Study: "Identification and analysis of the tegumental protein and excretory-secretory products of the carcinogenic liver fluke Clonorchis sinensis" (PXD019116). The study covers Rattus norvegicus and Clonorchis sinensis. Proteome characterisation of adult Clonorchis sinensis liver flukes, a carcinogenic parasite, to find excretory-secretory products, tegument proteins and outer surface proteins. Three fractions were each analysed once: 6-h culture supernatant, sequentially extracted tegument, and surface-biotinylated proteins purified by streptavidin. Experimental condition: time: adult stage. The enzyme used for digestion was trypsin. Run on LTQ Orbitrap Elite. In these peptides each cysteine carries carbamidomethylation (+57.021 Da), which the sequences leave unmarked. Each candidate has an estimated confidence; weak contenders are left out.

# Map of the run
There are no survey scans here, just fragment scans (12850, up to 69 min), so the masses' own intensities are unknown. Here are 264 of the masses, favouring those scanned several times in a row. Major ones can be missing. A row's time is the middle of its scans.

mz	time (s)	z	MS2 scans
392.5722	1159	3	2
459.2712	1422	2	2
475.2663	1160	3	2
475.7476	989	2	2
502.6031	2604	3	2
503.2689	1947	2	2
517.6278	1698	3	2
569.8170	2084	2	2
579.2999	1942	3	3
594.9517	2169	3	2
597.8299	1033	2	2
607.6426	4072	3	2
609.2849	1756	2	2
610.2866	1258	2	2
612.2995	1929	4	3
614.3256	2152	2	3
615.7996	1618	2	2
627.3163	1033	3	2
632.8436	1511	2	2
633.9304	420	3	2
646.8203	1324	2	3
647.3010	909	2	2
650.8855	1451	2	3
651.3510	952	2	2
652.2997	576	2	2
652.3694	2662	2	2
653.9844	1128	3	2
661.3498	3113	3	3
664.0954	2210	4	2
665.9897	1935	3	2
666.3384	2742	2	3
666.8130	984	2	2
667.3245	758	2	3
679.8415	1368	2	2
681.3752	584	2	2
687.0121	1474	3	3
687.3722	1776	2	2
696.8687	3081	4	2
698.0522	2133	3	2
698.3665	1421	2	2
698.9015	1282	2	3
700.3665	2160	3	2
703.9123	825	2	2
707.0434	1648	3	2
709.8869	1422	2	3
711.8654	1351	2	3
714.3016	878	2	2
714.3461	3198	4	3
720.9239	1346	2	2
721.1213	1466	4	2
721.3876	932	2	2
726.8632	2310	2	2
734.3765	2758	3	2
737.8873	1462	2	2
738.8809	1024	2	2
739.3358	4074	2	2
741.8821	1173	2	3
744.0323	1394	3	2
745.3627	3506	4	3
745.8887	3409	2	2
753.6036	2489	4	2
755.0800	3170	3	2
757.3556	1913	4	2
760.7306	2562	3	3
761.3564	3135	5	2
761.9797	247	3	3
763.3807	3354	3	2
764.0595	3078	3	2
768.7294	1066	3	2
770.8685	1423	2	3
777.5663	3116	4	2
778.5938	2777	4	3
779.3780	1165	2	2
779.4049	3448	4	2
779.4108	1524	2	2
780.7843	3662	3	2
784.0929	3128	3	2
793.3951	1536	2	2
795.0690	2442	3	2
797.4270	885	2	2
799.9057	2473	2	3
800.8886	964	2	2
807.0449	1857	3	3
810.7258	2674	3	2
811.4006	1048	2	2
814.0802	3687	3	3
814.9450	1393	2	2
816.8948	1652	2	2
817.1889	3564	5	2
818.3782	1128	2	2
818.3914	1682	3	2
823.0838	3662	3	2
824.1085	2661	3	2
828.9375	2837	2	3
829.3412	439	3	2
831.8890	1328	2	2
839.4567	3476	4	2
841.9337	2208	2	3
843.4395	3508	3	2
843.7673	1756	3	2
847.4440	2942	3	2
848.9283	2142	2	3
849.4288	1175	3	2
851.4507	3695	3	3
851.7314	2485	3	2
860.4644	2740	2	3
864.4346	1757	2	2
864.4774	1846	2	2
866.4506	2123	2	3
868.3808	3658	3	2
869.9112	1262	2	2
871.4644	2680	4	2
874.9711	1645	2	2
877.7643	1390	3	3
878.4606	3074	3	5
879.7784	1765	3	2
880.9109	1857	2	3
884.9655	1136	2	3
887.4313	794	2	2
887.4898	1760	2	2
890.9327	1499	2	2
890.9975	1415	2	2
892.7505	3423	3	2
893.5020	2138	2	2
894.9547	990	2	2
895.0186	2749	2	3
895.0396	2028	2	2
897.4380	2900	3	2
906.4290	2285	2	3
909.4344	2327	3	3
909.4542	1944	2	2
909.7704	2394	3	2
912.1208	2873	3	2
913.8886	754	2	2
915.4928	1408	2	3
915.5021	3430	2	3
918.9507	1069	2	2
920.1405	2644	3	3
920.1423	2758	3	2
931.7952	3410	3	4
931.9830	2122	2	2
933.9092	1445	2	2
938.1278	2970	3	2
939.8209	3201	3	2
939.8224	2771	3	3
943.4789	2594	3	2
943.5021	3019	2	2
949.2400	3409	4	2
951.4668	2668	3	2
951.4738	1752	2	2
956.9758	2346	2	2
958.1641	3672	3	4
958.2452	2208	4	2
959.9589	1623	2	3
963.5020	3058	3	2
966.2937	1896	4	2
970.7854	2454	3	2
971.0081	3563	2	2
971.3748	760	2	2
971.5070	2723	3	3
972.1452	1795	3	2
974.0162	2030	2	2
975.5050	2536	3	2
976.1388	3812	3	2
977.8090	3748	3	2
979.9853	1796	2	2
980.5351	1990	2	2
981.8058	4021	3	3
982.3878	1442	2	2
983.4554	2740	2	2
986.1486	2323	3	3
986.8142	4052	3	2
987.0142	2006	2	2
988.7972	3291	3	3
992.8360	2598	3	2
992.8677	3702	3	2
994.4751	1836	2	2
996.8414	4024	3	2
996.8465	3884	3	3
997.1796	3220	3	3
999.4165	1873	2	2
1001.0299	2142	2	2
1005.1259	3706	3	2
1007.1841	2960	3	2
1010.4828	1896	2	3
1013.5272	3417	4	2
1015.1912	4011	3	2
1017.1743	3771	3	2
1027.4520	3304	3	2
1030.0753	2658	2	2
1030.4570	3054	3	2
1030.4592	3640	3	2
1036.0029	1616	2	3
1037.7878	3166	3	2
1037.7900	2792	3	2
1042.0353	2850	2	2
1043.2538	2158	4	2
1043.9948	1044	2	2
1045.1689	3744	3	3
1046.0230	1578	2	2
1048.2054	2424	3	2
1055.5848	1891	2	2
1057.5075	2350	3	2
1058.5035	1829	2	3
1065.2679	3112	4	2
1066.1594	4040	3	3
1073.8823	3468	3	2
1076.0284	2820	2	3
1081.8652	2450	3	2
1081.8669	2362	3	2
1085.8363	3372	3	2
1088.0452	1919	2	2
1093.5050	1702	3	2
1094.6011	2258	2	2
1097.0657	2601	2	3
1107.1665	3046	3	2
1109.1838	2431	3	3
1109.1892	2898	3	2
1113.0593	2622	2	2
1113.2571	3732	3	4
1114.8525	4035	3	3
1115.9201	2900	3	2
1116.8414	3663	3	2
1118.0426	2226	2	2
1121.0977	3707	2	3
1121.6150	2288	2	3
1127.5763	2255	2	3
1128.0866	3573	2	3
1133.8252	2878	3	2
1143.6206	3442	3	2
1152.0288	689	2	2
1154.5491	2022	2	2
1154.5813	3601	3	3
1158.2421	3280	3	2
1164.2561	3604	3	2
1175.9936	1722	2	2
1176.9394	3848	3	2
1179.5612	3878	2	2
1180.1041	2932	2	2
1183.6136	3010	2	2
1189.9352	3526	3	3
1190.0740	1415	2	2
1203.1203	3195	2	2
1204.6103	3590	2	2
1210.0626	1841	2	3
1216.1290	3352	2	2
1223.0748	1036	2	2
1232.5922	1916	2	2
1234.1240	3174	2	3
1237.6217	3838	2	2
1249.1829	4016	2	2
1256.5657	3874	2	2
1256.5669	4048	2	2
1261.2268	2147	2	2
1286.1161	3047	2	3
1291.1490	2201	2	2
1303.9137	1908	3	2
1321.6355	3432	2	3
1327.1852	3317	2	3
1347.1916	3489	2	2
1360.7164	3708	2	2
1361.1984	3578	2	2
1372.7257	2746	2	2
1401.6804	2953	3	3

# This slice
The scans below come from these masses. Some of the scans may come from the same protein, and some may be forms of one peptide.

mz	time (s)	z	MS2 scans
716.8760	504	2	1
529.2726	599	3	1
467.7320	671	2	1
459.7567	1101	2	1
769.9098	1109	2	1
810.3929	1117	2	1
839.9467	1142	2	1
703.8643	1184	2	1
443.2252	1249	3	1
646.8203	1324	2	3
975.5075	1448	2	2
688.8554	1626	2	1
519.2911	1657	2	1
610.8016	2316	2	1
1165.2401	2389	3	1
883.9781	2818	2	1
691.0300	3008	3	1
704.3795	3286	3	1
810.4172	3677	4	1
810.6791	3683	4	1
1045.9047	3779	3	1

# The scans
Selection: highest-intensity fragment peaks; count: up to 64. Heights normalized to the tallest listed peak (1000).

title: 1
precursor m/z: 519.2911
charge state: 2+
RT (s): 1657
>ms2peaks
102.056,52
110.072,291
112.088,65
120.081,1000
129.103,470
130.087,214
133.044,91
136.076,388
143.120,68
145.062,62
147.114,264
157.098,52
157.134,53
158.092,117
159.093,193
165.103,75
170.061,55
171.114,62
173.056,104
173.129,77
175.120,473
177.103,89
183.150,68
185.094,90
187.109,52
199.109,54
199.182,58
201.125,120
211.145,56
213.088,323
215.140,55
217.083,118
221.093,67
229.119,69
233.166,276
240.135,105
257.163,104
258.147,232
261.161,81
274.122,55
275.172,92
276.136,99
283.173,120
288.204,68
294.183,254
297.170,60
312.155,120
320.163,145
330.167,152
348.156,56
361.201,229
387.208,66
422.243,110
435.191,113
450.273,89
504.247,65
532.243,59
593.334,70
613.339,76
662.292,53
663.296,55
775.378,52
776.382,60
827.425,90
Annotated peaks: {"120.081": "F immonium", "129.103": "y1-H2O", "130.087": "y1-NH3", "136.076": "Y immonium", "147.114": "y1", "183.150": "a2", "211.145": "b2", "294.183": "y2", "312.155": "internal PDV", "320.163": "internal VYG", "435.191": "internal DVYG", "450.273": "y4", "532.243": "internal PDVYG", "613.339": "y5"}
ID: LPDVYGVFK - high, 99%
Protein: Dolichyl-diphosphooligosaccharide--protein glycosyltransferase 48 kDa subunit (CLF_110124, H2KUS6)

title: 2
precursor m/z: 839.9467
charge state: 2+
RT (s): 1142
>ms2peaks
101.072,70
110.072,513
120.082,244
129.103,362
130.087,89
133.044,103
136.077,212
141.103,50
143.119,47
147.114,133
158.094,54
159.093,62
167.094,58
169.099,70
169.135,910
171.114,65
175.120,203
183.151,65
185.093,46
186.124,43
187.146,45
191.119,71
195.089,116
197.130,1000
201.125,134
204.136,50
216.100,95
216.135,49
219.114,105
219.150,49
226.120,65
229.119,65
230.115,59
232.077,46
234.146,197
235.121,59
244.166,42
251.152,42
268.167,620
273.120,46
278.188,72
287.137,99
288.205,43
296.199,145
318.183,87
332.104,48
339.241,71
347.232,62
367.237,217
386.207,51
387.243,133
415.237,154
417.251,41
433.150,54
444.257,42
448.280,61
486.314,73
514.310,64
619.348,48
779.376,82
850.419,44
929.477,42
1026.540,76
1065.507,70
Annotated peaks: {"120.082": "F immonium", "129.103": "y1-H2O", "130.087": "y1-NH3", "133.044": "C(cam) immonium", "143.119": "internal VA-CO", "147.114": "y1", "169.135": "a2", "171.114": "internal VA", "191.119": "internal AF-CO", "197.130": "b2", "201.125": "internal VT", "216.100": "internal TN", "216.135": "y2-H2O", "219.114": "internal AF", "232.077": "internal AC", "234.146": "y2", "268.167": "internal PVA", "273.120": "internal GNT", "278.188": "b3-H2O", "287.137": "internal TNA", "296.199": "b3", "318.183": "internal VAF", "332.104": "internal CGN", "339.241": "a4", "347.232": "y3", "367.237": "b4", "386.207": "internal VTNA", "415.237": "internal PVAF", "417.251": "internal VAFV", "433.150": "internal CGNT", "448.280": "y4", "486.314": "a5", "514.310": "b5", "619.348": "y6", "779.376": "y7", "850.419": "y8", "1065.507": "y10"}
ID: VPVAFVTNACGNTLSK picked at isotope +1 - high, 99%
Protein: Haloacid dehalogenase-like hydrolase domain-containing 5 (CSKR_110416, A0A8T1MLV6)

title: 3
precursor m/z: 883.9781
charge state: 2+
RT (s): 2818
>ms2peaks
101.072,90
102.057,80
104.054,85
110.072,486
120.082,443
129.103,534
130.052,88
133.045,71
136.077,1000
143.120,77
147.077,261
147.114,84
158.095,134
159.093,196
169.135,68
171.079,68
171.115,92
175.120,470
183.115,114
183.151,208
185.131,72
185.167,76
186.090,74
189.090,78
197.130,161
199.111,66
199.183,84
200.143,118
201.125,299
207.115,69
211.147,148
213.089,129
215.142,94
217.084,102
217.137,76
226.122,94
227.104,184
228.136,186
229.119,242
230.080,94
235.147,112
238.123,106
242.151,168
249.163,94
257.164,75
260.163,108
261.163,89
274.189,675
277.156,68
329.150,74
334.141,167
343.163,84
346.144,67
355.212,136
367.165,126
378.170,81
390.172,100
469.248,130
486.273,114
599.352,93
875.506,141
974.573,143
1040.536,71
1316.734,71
Annotated peaks: {"136.077": "Y immonium", "158.095": "y1-NH3", "171.079": "b2-H2O", "175.120": "y1", "189.090": "b2", "257.164": "y2-NH3", "274.189": "y2", "329.150": "internal VDN", "334.141": "b3-H2O", "343.163": "internal DNL", "378.170": "internal YVD", "469.248": "y4-NH3", "486.273": "y4", "599.352": "y5", "875.506": "y7", "974.573": "y8", "1316.734": "y11"}
ID: STYVDNLVYLLPDVR - high, 99%
Protein: Transmembrane protein 143 (CSKR_108561, A0A8T1MKY3)

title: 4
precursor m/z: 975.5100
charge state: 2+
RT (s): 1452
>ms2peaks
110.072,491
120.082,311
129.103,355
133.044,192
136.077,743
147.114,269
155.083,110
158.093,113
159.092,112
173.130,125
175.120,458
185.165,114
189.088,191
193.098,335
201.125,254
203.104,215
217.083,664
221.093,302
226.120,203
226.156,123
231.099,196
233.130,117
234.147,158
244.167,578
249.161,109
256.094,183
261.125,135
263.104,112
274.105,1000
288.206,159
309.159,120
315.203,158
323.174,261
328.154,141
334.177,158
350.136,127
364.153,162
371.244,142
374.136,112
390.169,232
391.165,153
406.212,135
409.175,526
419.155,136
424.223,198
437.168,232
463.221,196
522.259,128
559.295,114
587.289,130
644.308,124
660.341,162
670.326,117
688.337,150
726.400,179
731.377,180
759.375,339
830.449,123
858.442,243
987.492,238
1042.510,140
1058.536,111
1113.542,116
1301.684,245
Annotated peaks: {"129.103": "y1-H2O", "136.077": "Y immonium", "147.114": "y1", "189.088": "a2", "217.083": "b2", "226.120": "internal PGA", "226.156": "y2-H2O", "244.167": "y2", "256.094": "b3-H2O", "274.105": "b3", "315.203": "y3", "323.174": "internal PPGA", "334.177": "internal GYL", "350.136": "internal EGY", "409.175": "a4", "419.155": "b4-H2O", "424.223": "internal PPGAT", "437.168": "b4", "463.221": "internal EGYL", "587.289": "internal PPGATY", "830.449": "y16-NH3^2", "1301.684": "y13"}
ID: SEGYLVPPGATYTAVEAPK - medium, 75%
Protein: Complex I-49kD (CLF_110619, H2KSW7), if the peptide is right

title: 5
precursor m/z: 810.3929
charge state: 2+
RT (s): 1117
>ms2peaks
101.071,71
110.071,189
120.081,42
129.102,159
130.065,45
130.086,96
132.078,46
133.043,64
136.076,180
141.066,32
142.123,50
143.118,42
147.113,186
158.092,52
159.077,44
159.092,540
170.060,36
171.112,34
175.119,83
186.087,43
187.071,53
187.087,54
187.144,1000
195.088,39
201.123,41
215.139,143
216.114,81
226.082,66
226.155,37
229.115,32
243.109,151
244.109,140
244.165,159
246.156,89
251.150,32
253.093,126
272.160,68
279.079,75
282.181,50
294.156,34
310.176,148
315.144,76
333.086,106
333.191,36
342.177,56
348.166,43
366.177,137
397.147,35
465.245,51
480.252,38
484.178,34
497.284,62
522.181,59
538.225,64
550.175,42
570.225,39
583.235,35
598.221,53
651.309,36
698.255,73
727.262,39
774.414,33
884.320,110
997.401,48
Annotated peaks: {"110.071": "H immonium", "129.102": "y1-H2O", "130.086": "y1-NH3", "133.043": "C(cam) immonium", "136.076": "Y immonium", "147.113": "y1", "187.144": "a2", "215.139": "b2", "244.165": "a3", "272.160": "b3", "310.176": "y2", "333.086": "internal CGD", "366.177": "internal DLH", "465.245": "internal HDLV", "774.414": "y6"}
ID: TIGECGDLHDLVYK - fairly high, 90%
Protein: Glutathione S-transferase class-mu 28 kDa isozyme (CSKR_106251, A0A8T1MWE2)

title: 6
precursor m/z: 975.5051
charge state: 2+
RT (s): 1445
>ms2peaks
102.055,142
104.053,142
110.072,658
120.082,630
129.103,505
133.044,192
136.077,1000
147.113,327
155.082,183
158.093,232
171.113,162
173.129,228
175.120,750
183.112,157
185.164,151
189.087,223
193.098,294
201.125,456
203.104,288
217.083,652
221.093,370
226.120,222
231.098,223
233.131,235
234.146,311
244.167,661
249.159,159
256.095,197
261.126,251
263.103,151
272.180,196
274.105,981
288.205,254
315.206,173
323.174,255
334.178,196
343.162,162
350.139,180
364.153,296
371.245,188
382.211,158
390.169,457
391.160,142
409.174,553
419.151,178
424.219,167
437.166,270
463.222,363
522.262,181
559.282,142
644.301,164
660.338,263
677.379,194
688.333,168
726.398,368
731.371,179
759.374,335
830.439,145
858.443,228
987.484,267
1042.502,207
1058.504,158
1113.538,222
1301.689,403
Annotated peaks: {"102.055": "E immonium", "129.103": "y1-H2O", "136.077": "Y immonium", "147.113": "y1", "189.087": "a2", "217.083": "b2", "226.120": "internal PGA", "244.167": "y2", "256.095": "b3-H2O", "274.105": "b3", "315.206": "y3", "323.174": "internal PPGA", "334.178": "internal GYL", "350.139": "internal EGY", "409.174": "a4", "424.219": "internal PPGAT", "437.166": "b4", "463.222": "internal EGYL", "830.439": "y16-NH3^2", "1301.689": "y13"}
ID: SEGYLVPPGATYTAVEAPK - medium, 80%
Protein: Complex I-49kD (CLF_110619, H2KSW7), if the peptide is right

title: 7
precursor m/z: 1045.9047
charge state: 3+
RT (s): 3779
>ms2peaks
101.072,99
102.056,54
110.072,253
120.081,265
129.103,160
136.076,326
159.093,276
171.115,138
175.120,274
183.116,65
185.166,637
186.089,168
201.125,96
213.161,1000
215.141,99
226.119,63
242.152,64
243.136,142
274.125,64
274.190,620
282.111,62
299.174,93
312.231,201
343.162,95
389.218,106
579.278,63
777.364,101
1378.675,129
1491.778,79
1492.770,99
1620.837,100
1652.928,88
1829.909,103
Annotated peaks: {"101.072": "Q immonium", "102.056": "E immonium", "110.072": "H immonium", "120.081": "F immonium", "171.115": "internal IG", "175.120": "y1", "185.166": "a2", "186.089": "internal GQ", "213.161": "b2", "215.141": "internal LE-CO", "243.136": "internal LE", "274.125": "internal CL", "274.190": "y2", "299.174": "internal IGQ", "312.231": "b3", "343.162": "internal ENV", "389.218": "y3", "777.364": "y6", "1378.675": "y12", "1491.778": "y13", "1492.770": "y13 iso1", "1620.837": "y14"}
ID: VLVIGQENVLEIAHELGFLNAVCLDDVR - fairly high, 90%
Protein: Haloacid dehalogenase-like hydrolase domain-containing 5 (CSKR_110416, A0A8T1MLV6)

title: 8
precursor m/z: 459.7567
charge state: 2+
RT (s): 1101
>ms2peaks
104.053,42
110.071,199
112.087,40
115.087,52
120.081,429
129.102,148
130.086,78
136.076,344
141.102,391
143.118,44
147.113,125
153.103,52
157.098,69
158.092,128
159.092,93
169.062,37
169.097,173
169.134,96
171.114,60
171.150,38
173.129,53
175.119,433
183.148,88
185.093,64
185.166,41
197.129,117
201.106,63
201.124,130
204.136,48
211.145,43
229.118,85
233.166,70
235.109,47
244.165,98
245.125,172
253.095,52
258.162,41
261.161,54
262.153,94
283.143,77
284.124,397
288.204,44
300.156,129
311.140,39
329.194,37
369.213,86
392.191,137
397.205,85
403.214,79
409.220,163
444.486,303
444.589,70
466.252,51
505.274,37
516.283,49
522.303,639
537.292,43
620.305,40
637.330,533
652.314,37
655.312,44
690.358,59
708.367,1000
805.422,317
Annotated peaks: {"112.087": "R-NH3 immonium", "120.081": "F immonium", "141.102": "internal PA-CO", "158.092": "y1-NH3", "169.097": "internal PA", "175.119": "y1", "183.148": "a2", "201.124": "internal DL-CO", "211.145": "b2", "229.118": "internal DL", "233.166": "internal LF-CO", "235.109": "internal FS", "245.125": "y2-NH3", "261.161": "internal LF", "262.153": "y2", "284.124": "internal PAD", "300.156": "internal ADL", "369.213": "a4", "392.191": "y3-NH3", "397.205": "b4", "403.214": "y7^2", "409.220": "y3", "505.274": "y4-NH3", "522.303": "y4", "620.305": "y5-NH3", "637.330": "y5", "690.358": "y6-H2O", "708.367": "y6", "805.422": "y7"}
ID: IPADLFSR - high, 99%
Protein: Complex I-49kD (CLF_110619, H2KSW7)

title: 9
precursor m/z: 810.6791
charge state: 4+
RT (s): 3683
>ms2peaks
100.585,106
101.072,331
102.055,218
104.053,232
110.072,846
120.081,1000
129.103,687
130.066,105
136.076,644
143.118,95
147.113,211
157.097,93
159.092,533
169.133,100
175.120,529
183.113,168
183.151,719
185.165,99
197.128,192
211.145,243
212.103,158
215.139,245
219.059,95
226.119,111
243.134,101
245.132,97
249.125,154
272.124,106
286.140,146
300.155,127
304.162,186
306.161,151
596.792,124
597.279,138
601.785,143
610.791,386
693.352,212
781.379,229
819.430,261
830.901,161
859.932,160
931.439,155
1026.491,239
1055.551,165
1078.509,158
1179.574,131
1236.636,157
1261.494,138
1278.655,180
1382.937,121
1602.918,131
Annotated peaks: {"102.055": "E immonium", "104.053": "M immonium", "110.072": "H immonium", "120.081": "F immonium", "159.092": "W immonium", "175.120": "y1", "245.132": "b2", "272.124": "internal DVG", "304.162": "y2", "601.785": "b11-H2O^2", "610.791": "b11^2", "693.352": "y5", "781.379": "b14^2", "1026.491": "y7", "1236.636": "y9"}
ID: LMNHCLAVGSHILDVGAITPIFWLFEER picked at isotope +1 - fairly high, 90%
Protein: Complex I-49kD (CLF_110619, H2KSW7)

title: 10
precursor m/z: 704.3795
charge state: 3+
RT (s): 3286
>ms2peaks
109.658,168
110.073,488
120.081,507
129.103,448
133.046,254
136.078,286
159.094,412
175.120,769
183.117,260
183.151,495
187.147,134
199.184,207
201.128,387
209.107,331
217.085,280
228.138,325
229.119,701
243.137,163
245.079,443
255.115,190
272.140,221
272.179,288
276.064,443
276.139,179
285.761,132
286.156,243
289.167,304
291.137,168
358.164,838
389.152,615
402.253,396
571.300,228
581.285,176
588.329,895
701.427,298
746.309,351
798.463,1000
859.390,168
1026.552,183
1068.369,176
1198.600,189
Annotated peaks: {"133.046": "C(cam) immonium", "159.094": "W immonium", "175.120": "y1", "201.128": "a2", "217.085": "internal DE-CO", "228.138": "internal LN", "229.119": "b2", "243.137": "internal EL", "245.079": "internal DE", "272.140": "y2-NH3", "276.064": "internal CD", "286.156": "y4-NH3^2", "289.167": "y2", "358.164": "b3", "389.152": "internal LCD", "402.253": "y3", "571.300": "y4-NH3", "588.329": "y4", "746.309": "b6", "798.463": "y6", "859.390": "b7", "1026.552": "y8"}
ID: IDELCDLLLNNPIWINR - high, 99%
Protein: Complex I-49kD (CLF_110619, H2KSW7)

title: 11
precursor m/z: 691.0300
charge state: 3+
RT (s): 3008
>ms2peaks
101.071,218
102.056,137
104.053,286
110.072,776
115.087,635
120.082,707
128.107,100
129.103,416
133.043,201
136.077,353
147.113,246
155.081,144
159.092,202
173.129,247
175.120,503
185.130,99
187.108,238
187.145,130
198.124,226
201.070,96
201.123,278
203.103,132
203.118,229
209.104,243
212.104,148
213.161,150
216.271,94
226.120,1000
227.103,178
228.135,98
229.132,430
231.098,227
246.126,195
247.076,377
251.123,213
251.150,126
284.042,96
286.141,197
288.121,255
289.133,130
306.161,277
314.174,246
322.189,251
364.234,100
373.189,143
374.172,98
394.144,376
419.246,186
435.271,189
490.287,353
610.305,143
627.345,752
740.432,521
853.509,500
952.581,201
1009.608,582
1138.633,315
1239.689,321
Annotated peaks: {"101.071": "Q immonium", "102.056": "E immonium", "104.053": "M immonium", "110.072": "H immonium", "120.082": "F immonium", "155.081": "internal GP", "173.129": "internal VT-CO", "175.120": "y1", "185.130": "internal AI", "198.124": "internal PQ-CO", "201.123": "internal VT", "203.103": "internal TE-CO", "209.104": "internal HA", "212.104": "b3", "213.161": "internal VL", "226.120": "internal PQ", "231.098": "internal TE", "247.076": "internal MD", "251.150": "internal IH", "286.141": "internal EGV", "288.121": "internal TEG", "289.133": "y2-NH3", "306.161": "y2", "314.174": "y5^2", "322.189": "internal IHA", "364.234": "internal LIH", "373.189": "internal PQF", "394.144": "internal FMD", "419.246": "y3", "435.271": "internal LIHA", "490.287": "y4", "610.305": "y5-NH3", "627.345": "y5", "740.432": "y6", "853.509": "y7", "952.581": "y8", "1009.608": "y9", "1138.633": "y10", "1239.689": "y11"}
ID: GGPQFMDVTEGVLIHAIMR - high, 99%
Protein: Serine protease HTRA2 mitochondrial (CLF_101223, G7Y595)

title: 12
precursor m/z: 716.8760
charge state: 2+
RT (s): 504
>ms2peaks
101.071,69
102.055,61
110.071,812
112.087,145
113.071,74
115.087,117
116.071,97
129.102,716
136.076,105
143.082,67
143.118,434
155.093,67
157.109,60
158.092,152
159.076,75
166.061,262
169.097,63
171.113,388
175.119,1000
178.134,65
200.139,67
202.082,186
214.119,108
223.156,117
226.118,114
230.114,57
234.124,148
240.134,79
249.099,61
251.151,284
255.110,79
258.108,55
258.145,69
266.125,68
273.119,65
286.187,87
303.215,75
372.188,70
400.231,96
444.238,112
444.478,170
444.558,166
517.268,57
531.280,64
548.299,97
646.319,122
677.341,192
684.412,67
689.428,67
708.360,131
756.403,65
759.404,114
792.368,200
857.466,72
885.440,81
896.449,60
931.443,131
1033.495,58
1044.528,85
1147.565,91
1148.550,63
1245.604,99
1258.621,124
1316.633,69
Annotated peaks: {"102.055": "E immonium", "112.087": "R-NH3 immonium", "143.118": "a2", "157.109": "y1-H2O", "158.092": "y1-NH3", "159.076": "internal AS", "171.113": "b2", "175.119": "y1", "202.082": "internal SN", "240.134": "b3-H2O", "255.110": "internal ASN-H2O", "258.145": "b3", "273.119": "internal ASN", "286.187": "y2-NH3", "303.215": "y2", "372.188": "b4", "400.231": "y3-NH3", "531.280": "y8^2", "548.299": "y4", "677.341": "y5", "708.360": "prec-NH3^2", "756.403": "b7", "792.368": "y6", "885.440": "b8", "931.443": "y7-NH3", "1044.528": "y8-NH3", "1245.604": "y10-NH3", "1258.621": "b11", "1316.633": "y11-NH3"}
ID: VASNLRDEMNKR - high, 99%
Protein: Dynein light chain (CSKR_113714, A0A3R7GD73)

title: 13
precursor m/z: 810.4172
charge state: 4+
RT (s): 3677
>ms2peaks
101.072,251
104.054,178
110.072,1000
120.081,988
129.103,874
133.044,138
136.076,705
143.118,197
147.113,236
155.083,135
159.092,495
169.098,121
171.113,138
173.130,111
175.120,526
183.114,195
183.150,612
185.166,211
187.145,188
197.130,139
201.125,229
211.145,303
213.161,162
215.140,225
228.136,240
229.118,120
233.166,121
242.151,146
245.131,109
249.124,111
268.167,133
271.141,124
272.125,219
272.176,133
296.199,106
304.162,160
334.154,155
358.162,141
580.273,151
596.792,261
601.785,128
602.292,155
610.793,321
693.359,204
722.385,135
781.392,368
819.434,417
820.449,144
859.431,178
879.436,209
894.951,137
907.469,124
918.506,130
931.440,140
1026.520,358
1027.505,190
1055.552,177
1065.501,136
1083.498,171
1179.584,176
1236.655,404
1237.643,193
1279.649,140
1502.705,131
Annotated peaks: {"104.054": "M immonium", "110.072": "H immonium", "120.081": "F immonium", "133.044": "C(cam) immonium", "159.092": "W immonium", "175.120": "y1", "228.136": "internal AVG", "242.151": "internal GAI", "245.131": "b2", "272.125": "internal DVG", "304.162": "y2", "580.273": "y4", "601.785": "b11-H2O^2", "602.292": "b11-H2O^2 iso1", "610.793": "b11^2", "693.359": "y5", "781.392": "b14^2", "859.431": "b16^2", "879.436": "y6", "894.951": "b17^2", "1026.520": "y7", "1065.501": "b10-H2O", "1083.498": "b10", "1236.655": "y9"}
ID: LMNHCLAVGSHILDVGAITPIFWLFEER - fairly high, 90%
Protein: Complex I-49kD (CLF_110619, H2KSW7)

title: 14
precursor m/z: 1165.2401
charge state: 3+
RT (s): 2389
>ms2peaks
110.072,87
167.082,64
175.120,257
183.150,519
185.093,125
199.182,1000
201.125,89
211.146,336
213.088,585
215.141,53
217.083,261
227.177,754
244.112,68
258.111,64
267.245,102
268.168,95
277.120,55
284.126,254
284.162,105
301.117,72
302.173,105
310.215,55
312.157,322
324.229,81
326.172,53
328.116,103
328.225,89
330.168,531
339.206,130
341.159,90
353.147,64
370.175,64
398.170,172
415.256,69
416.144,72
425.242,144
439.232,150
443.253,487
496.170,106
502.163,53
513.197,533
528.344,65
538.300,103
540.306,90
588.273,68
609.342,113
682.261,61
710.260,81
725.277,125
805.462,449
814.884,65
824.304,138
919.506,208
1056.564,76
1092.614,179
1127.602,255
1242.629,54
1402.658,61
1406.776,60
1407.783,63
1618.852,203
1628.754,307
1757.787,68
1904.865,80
Annotated peaks: {"110.072": "H immonium", "175.120": "y1", "183.150": "internal IP-CO", "185.093": "internal PD-CO", "199.182": "a2", "201.125": "internal VT", "211.146": "internal IP", "213.088": "internal PD", "215.141": "internal IT", "217.083": "internal TD", "227.177": "b2", "268.168": "internal PVA", "277.120": "internal FE", "284.126": "internal PDA", "301.117": "internal DAN", "310.215": "b3-H2O", "312.157": "internal PDV", "324.229": "internal IPI", "326.172": "internal DIP", "328.116": "internal DPD", "328.225": "b3", "330.168": "internal ITD", "398.170": "internal PDAN", "415.256": "a4", "416.144": "internal DAND", "425.242": "b4-H2O", "439.232": "y3", "443.253": "b4", "502.163": "internal PECD", "513.197": "internal PDAND", "538.300": "y4", "588.273": "internal PDVFE", "609.342": "y5", "710.260": "internal PECDAH", "805.462": "y7", "814.884": "y14^2", "919.506": "y8", "1056.564": "y9", "1127.602": "y10", "1242.629": "y11", "1402.658": "y12", "1628.754": "y14", "1757.787": "y15", "1904.865": "y16"}
ID: LITDIPIPDANDPDVFEPECDAHNPVAVTYR - high, 99%
Protein: L-serine deaminase (CSKR_106194, A0A8T1M4X5)

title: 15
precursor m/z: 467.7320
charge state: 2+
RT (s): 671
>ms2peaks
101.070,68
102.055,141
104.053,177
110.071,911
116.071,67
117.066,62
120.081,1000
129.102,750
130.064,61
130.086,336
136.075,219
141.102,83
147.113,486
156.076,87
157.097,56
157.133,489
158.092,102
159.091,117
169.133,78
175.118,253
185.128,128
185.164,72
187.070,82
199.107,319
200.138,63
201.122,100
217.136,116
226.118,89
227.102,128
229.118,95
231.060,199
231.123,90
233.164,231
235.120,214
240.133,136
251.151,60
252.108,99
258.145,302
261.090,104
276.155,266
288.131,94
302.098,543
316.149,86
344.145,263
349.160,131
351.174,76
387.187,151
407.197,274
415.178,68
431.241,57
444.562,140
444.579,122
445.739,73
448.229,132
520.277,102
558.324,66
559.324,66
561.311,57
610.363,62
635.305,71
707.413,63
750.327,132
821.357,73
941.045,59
Annotated peaks: {"102.055": "E immonium", "104.053": "M immonium", "129.102": "y1-H2O", "130.086": "y1-NH3", "147.113": "y1", "157.133": "a2", "185.128": "b2", "258.145": "y2-H2O", "276.155": "y2", "302.098": "internal ADD", "344.145": "internal DDL", "387.187": "a4", "407.197": "y3", "415.178": "b4", "520.277": "y4", "635.305": "y5", "750.327": "y6", "821.357": "y7"}
ID: LADDLMEK - fairly high, 95%
Protein: Dynein light chain (CSKR_113714, A0A3R7GD73)

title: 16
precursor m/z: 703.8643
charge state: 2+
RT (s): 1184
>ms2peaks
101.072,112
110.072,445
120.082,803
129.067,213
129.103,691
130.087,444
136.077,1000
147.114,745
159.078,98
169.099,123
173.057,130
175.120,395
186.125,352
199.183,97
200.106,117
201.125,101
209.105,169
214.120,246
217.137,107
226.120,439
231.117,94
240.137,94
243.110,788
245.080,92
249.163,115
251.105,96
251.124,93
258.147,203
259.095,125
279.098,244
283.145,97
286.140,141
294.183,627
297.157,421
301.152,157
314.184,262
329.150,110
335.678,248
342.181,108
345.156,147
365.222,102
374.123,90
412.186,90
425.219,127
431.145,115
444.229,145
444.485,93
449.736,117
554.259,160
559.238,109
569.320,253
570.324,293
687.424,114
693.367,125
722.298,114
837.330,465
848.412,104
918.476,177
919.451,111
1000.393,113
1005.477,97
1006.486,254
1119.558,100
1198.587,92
Annotated peaks: {"101.072": "a2", "120.082": "F immonium", "129.067": "b2", "129.103": "y1-H2O", "130.087": "y1-NH3", "147.114": "y1", "243.110": "b3", "294.183": "y2", "297.157": "internal PQA", "314.184": "a4", "329.150": "internal AQE", "342.181": "b4", "365.222": "y3", "425.219": "internal PQAQ", "444.229": "internal FPQA", "554.259": "internal PQAQE", "693.367": "y6", "918.476": "y8"}
ID: GANVFPQAQEAFK - high, 99%
Protein: Haloacid dehalogenase-like hydrolase domain-containing 5 (CSKR_110416, A0A8T1MLV6)

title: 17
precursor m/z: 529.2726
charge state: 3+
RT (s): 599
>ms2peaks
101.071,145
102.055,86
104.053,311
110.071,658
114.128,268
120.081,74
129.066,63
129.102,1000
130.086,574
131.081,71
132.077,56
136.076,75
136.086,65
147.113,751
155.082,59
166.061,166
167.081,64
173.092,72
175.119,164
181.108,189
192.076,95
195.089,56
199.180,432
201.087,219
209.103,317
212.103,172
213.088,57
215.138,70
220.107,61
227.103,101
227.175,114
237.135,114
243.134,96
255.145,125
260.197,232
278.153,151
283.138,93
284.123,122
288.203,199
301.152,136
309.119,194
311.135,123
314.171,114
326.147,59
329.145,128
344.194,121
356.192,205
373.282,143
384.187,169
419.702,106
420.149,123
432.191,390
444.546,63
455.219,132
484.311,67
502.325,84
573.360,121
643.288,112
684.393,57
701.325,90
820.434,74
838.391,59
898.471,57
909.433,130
Annotated peaks: {"101.071": "Q immonium", "102.055": "E immonium", "104.053": "M immonium", "129.102": "y1-H2O", "130.086": "y1-NH3", "147.113": "y1", "260.197": "y2", "283.138": "b3-H2O", "284.123": "b3-NH3", "301.152": "b3", "311.135": "internal QAE-H2O", "314.171": "internal AEL", "326.147": "internal PNN", "329.145": "internal QAE", "373.282": "y3", "432.191": "b4", "484.311": "y4-H2O", "502.325": "y4", "573.360": "y5", "643.288": "b6", "684.393": "y6-NH3"}
ID: KGDMPNNQQAELLK - high, 99%
Protein: Dynein light chain (CSKR_113714, A0A3R7GD73)

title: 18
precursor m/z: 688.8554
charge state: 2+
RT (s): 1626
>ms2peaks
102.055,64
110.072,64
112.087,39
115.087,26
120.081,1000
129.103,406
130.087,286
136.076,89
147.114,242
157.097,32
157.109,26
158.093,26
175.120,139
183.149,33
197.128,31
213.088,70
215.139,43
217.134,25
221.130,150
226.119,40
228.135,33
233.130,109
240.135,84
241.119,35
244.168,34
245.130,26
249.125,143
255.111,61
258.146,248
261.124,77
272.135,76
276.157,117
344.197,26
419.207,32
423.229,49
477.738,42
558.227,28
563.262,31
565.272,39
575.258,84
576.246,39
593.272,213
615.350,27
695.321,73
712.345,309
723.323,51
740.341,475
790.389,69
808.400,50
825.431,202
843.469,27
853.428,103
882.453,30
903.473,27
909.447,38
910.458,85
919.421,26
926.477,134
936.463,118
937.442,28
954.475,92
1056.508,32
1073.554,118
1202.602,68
Annotated peaks: {"102.055": "E immonium", "112.087": "R-NH3 immonium", "120.081": "F immonium", "129.103": "y1-H2O", "130.087": "y1-NH3", "147.114": "y1", "197.128": "internal IT-H2O", "215.139": "internal IT", "221.130": "internal TF-CO", "249.125": "internal TF", "255.111": "b2-NH3", "258.146": "y2-H2O", "272.135": "b2", "276.157": "y2", "419.207": "b3", "423.229": "y3", "477.738": "b8^2", "575.258": "b5-H2O", "576.246": "b5-NH3", "593.272": "b5", "712.345": "a6", "740.341": "b6", "825.431": "a7", "853.428": "b7", "926.477": "a8", "936.463": "b8-H2O", "937.442": "b8-NH3", "954.475": "b8"}
ID: RDFSSFITFEK - high, 99%
Protein: Dynein light chain (CSKR_113714, A0A3R7GD73)

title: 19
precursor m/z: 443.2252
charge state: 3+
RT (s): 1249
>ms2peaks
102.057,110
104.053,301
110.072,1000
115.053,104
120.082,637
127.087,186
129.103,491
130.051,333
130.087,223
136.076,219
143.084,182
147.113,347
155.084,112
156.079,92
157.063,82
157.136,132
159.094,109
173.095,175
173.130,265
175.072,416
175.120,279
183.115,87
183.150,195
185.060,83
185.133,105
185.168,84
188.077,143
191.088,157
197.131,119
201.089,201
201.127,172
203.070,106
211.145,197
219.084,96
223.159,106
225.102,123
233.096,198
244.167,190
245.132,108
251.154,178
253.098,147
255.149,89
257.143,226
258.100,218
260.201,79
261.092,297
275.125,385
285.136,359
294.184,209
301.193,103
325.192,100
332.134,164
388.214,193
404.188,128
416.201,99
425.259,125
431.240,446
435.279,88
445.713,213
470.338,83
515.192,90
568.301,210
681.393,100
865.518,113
Annotated peaks: {"102.057": "E immonium", "104.053": "M immonium", "110.072": "H immonium", "120.082": "F immonium", "129.103": "y1-H2O", "130.087": "y1-NH3", "147.113": "y1", "175.072": "a2", "185.060": "b2-H2O", "203.070": "b2", "294.184": "y2", "388.214": "internal IHH", "431.240": "y3", "568.301": "y4", "681.393": "y5", "865.518": "y7"}
ID: DSMEALIHHFK - high, 98%
Protein: Complex I-49kD (CLF_110619, H2KSW7)

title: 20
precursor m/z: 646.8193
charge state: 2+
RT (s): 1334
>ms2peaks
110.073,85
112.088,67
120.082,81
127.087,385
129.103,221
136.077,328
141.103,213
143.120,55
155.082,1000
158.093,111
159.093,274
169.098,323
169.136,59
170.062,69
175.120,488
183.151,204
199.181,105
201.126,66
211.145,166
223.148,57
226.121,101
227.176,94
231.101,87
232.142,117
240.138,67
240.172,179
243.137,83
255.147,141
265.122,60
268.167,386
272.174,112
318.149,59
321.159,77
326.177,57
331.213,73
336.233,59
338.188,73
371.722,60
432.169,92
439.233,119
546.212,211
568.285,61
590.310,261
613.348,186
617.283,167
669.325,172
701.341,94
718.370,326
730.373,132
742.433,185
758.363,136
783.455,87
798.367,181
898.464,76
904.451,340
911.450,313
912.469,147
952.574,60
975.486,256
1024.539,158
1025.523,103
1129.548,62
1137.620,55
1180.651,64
Annotated peaks: {"112.088": "R-NH3 immonium", "136.077": "Y immonium", "158.093": "y1-NH3", "159.093": "W immonium", "175.120": "y1", "226.121": "internal GPA", "232.142": "y2", "318.149": "b3", "331.213": "y3", "546.212": "internal AWQC", "590.310": "y5", "701.341": "y6-NH3", "718.370": "y6", "904.451": "y7", "975.486": "y8"}
ID: YGPAWQCVVGR - high, 99%
Protein: Dynein light chain (CSKR_113714, A0A3R7GD73)
Probable second peptide in the scan: GPLLLETETYR, 2+, precursor 646.35. Ions: b2 155.082, b3 268.167, y3 439.233, y5 669.325, y6 798.367, y7 911.450, y8 1024.539, y9 1137.620

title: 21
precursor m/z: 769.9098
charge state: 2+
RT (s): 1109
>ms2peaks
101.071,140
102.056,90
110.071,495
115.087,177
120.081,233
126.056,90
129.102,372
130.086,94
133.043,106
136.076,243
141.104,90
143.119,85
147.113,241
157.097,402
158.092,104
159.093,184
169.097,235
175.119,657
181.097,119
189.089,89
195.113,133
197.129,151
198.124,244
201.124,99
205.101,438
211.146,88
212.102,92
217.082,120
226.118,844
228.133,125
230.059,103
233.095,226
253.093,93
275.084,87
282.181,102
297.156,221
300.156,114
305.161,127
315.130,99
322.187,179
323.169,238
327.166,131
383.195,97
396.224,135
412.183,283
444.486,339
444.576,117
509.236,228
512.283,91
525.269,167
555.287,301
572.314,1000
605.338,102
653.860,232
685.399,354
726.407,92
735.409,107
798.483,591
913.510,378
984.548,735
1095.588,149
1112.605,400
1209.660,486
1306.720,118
Annotated peaks: {"101.071": "Q immonium", "158.092": "y1-NH3", "175.119": "y1", "195.113": "internal PP", "198.124": "internal PQ-CO", "205.101": "a2", "226.118": "internal PQ", "233.095": "b2", "297.156": "internal PQA", "300.156": "internal ADL", "315.130": "internal QAD", "323.169": "internal PPQ", "327.166": "internal PQT", "412.183": "internal PQAD", "509.236": "internal PPQAD", "525.269": "internal PQADL", "555.287": "y5-NH3", "572.314": "y5", "605.338": "y11^2", "653.860": "y12^2", "685.399": "y6", "798.483": "y7", "913.510": "y8", "984.548": "y9", "1095.588": "y10-NH3", "1112.605": "y10", "1209.660": "y11", "1306.720": "y12"}
ID: TMPPQADLLPQTAR - high, 99%
Protein: Haloacid dehalogenase-like hydrolase domain-containing 5 (CSKR_110416, A0A8T1MLV6)

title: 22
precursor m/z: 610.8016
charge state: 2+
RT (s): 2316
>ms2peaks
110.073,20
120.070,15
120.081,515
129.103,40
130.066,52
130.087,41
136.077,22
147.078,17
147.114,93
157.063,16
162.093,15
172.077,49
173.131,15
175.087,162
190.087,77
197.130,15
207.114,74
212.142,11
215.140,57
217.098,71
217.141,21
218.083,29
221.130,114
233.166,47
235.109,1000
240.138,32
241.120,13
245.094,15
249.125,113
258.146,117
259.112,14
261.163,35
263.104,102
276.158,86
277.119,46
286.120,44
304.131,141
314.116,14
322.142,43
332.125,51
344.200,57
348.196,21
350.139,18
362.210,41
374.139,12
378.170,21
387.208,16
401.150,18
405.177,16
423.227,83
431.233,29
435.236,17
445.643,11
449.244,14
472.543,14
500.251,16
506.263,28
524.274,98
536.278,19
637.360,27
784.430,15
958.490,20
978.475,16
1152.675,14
Relative to scan 18, this peptide measures about 156.11 Da lighter. Shared peaks include scan 18's y1, y2 and y3. Moved by the same mass: that scan's b3 to 263.104 (b2 here).
Annotated peaks: {"120.081": "F immonium", "129.103": "y1-H2O", "130.087": "y1-NH3", "147.114": "y1", "197.130": "internal IT-H2O", "215.140": "internal IT", "221.130": "internal TF-CO", "233.166": "internal FI-CO", "235.109": "a2", "245.094": "b2-H2O", "249.125": "internal TF", "258.146": "y2-H2O", "259.112": "internal FE-H2O", "261.163": "internal FI", "263.104": "b2", "276.158": "y2", "277.119": "internal FE", "322.142": "a3", "332.125": "b3-H2O", "344.200": "internal FIT-H2O", "348.196": "internal SFI", "350.139": "b3", "362.210": "internal FIT", "378.170": "internal TFE", "423.227": "y3", "449.244": "internal SFIT", "506.263": "y4-H2O", "524.274": "y4", "637.360": "y5", "784.430": "y6", "958.490": "y8"}
ID: DFSSFITFEK - high, 99%
Protein: Dynein light chain (CSKR_113714, A0A3R7GD73)

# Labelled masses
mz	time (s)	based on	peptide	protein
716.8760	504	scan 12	VASNLRDEMNKR	Dynein light chain (A0A3R7GD73)
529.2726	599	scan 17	KGDMPNNQQAELLK	Dynein light chain (A0A3R7GD73)
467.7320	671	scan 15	LADDLMEK	Dynein light chain (A0A3R7GD73)
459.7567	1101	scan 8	IPADLFSR	Complex I-49kD (H2KSW7)
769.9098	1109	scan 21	TMPPQADLLPQTAR	Haloacid dehalogenase-like hydrolase domain-containing 5 (A0A8T1MLV6)
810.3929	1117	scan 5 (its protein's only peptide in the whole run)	TIGECGDLHDLVYK	Glutathione S-transferase class-mu 28 kDa isozyme (A0A8T1MWE2) (rests on one peptide)
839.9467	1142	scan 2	VPVAFVTNACGNTLSK picked at isotope +1	Haloacid dehalogenase-like hydrolase domain-containing 5 (A0A8T1MLV6)
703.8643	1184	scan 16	GANVFPQAQEAFK	Haloacid dehalogenase-like hydrolase domain-containing 5 (A0A8T1MLV6)
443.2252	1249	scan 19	DSMEALIHHFK	Complex I-49kD (H2KSW7)
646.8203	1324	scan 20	YGPAWQCVVGR	Dynein light chain (A0A3R7GD73)
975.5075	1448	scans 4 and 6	SEGYLVPPGATYTAVEAPK (uncertain)	Complex I-49kD (H2KSW7), if the peptide is right
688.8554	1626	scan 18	RDFSSFITFEK	Dynein light chain (A0A3R7GD73)
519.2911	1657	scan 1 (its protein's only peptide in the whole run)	LPDVYGVFK	Dolichyl-diphosphooligosaccharide--protein glycosyltransferase 48 kDa subunit (H2KUS6) (rests on one peptide)
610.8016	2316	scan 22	DFSSFITFEK	Dynein light chain (A0A3R7GD73)
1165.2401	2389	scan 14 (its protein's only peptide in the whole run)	LITDIPIPDANDPDVFEPECDAHNPVAVTYR	L-serine deaminase (A0A8T1M4X5) (rests on one peptide)
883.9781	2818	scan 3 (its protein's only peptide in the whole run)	STYVDNLVYLLPDVR	Transmembrane protein 143 (A0A8T1MKY3) (rests on one peptide)
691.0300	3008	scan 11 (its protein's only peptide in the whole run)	GGPQFMDVTEGVLIHAIMR	Serine protease HTRA2 mitochondrial (G7Y595) (rests on one peptide)
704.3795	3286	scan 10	IDELCDLLLNNPIWINR	Complex I-49kD (H2KSW7)
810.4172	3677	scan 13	LMNHCLAVGSHILDVGAITPIFWLFEER	Complex I-49kD (H2KSW7)
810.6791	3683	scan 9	LMNHCLAVGSHILDVGAITPIFWLFEER picked at isotope +1	Complex I-49kD (H2KSW7)
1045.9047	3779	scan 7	VLVIGQENVLEIAHELGFLNAVCLDDVR	Haloacid dehalogenase-like hydrolase domain-containing 5 (A0A8T1MLV6)

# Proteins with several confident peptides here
- Scans 2, 7, 16 and 21: 4 peptides of Haloacid dehalogenase-like hydrolase domain-containing 5 (CSKR_110416, A0A8T1MLV6). These scans cover residues 50-62, 74-89, 124-151 and 349-362 of its 432 residues.
- Scans 8, 9, 10, 13 and 19: 4 peptides of Complex I-49kD (CLF_110619, H2KSW7). These scans cover residues 6-13, 120-147, 195-211 and 313-323 of its 609 residues. Scans 4 and 6 may belong here too.
- Scans 12, 15, 17, 18, 20 and 22: 6 peptides of Dynein light chain (CSKR_113714, A0A3R7GD73). These scans cover residues 8-29 and 36-68 of its 91 residues.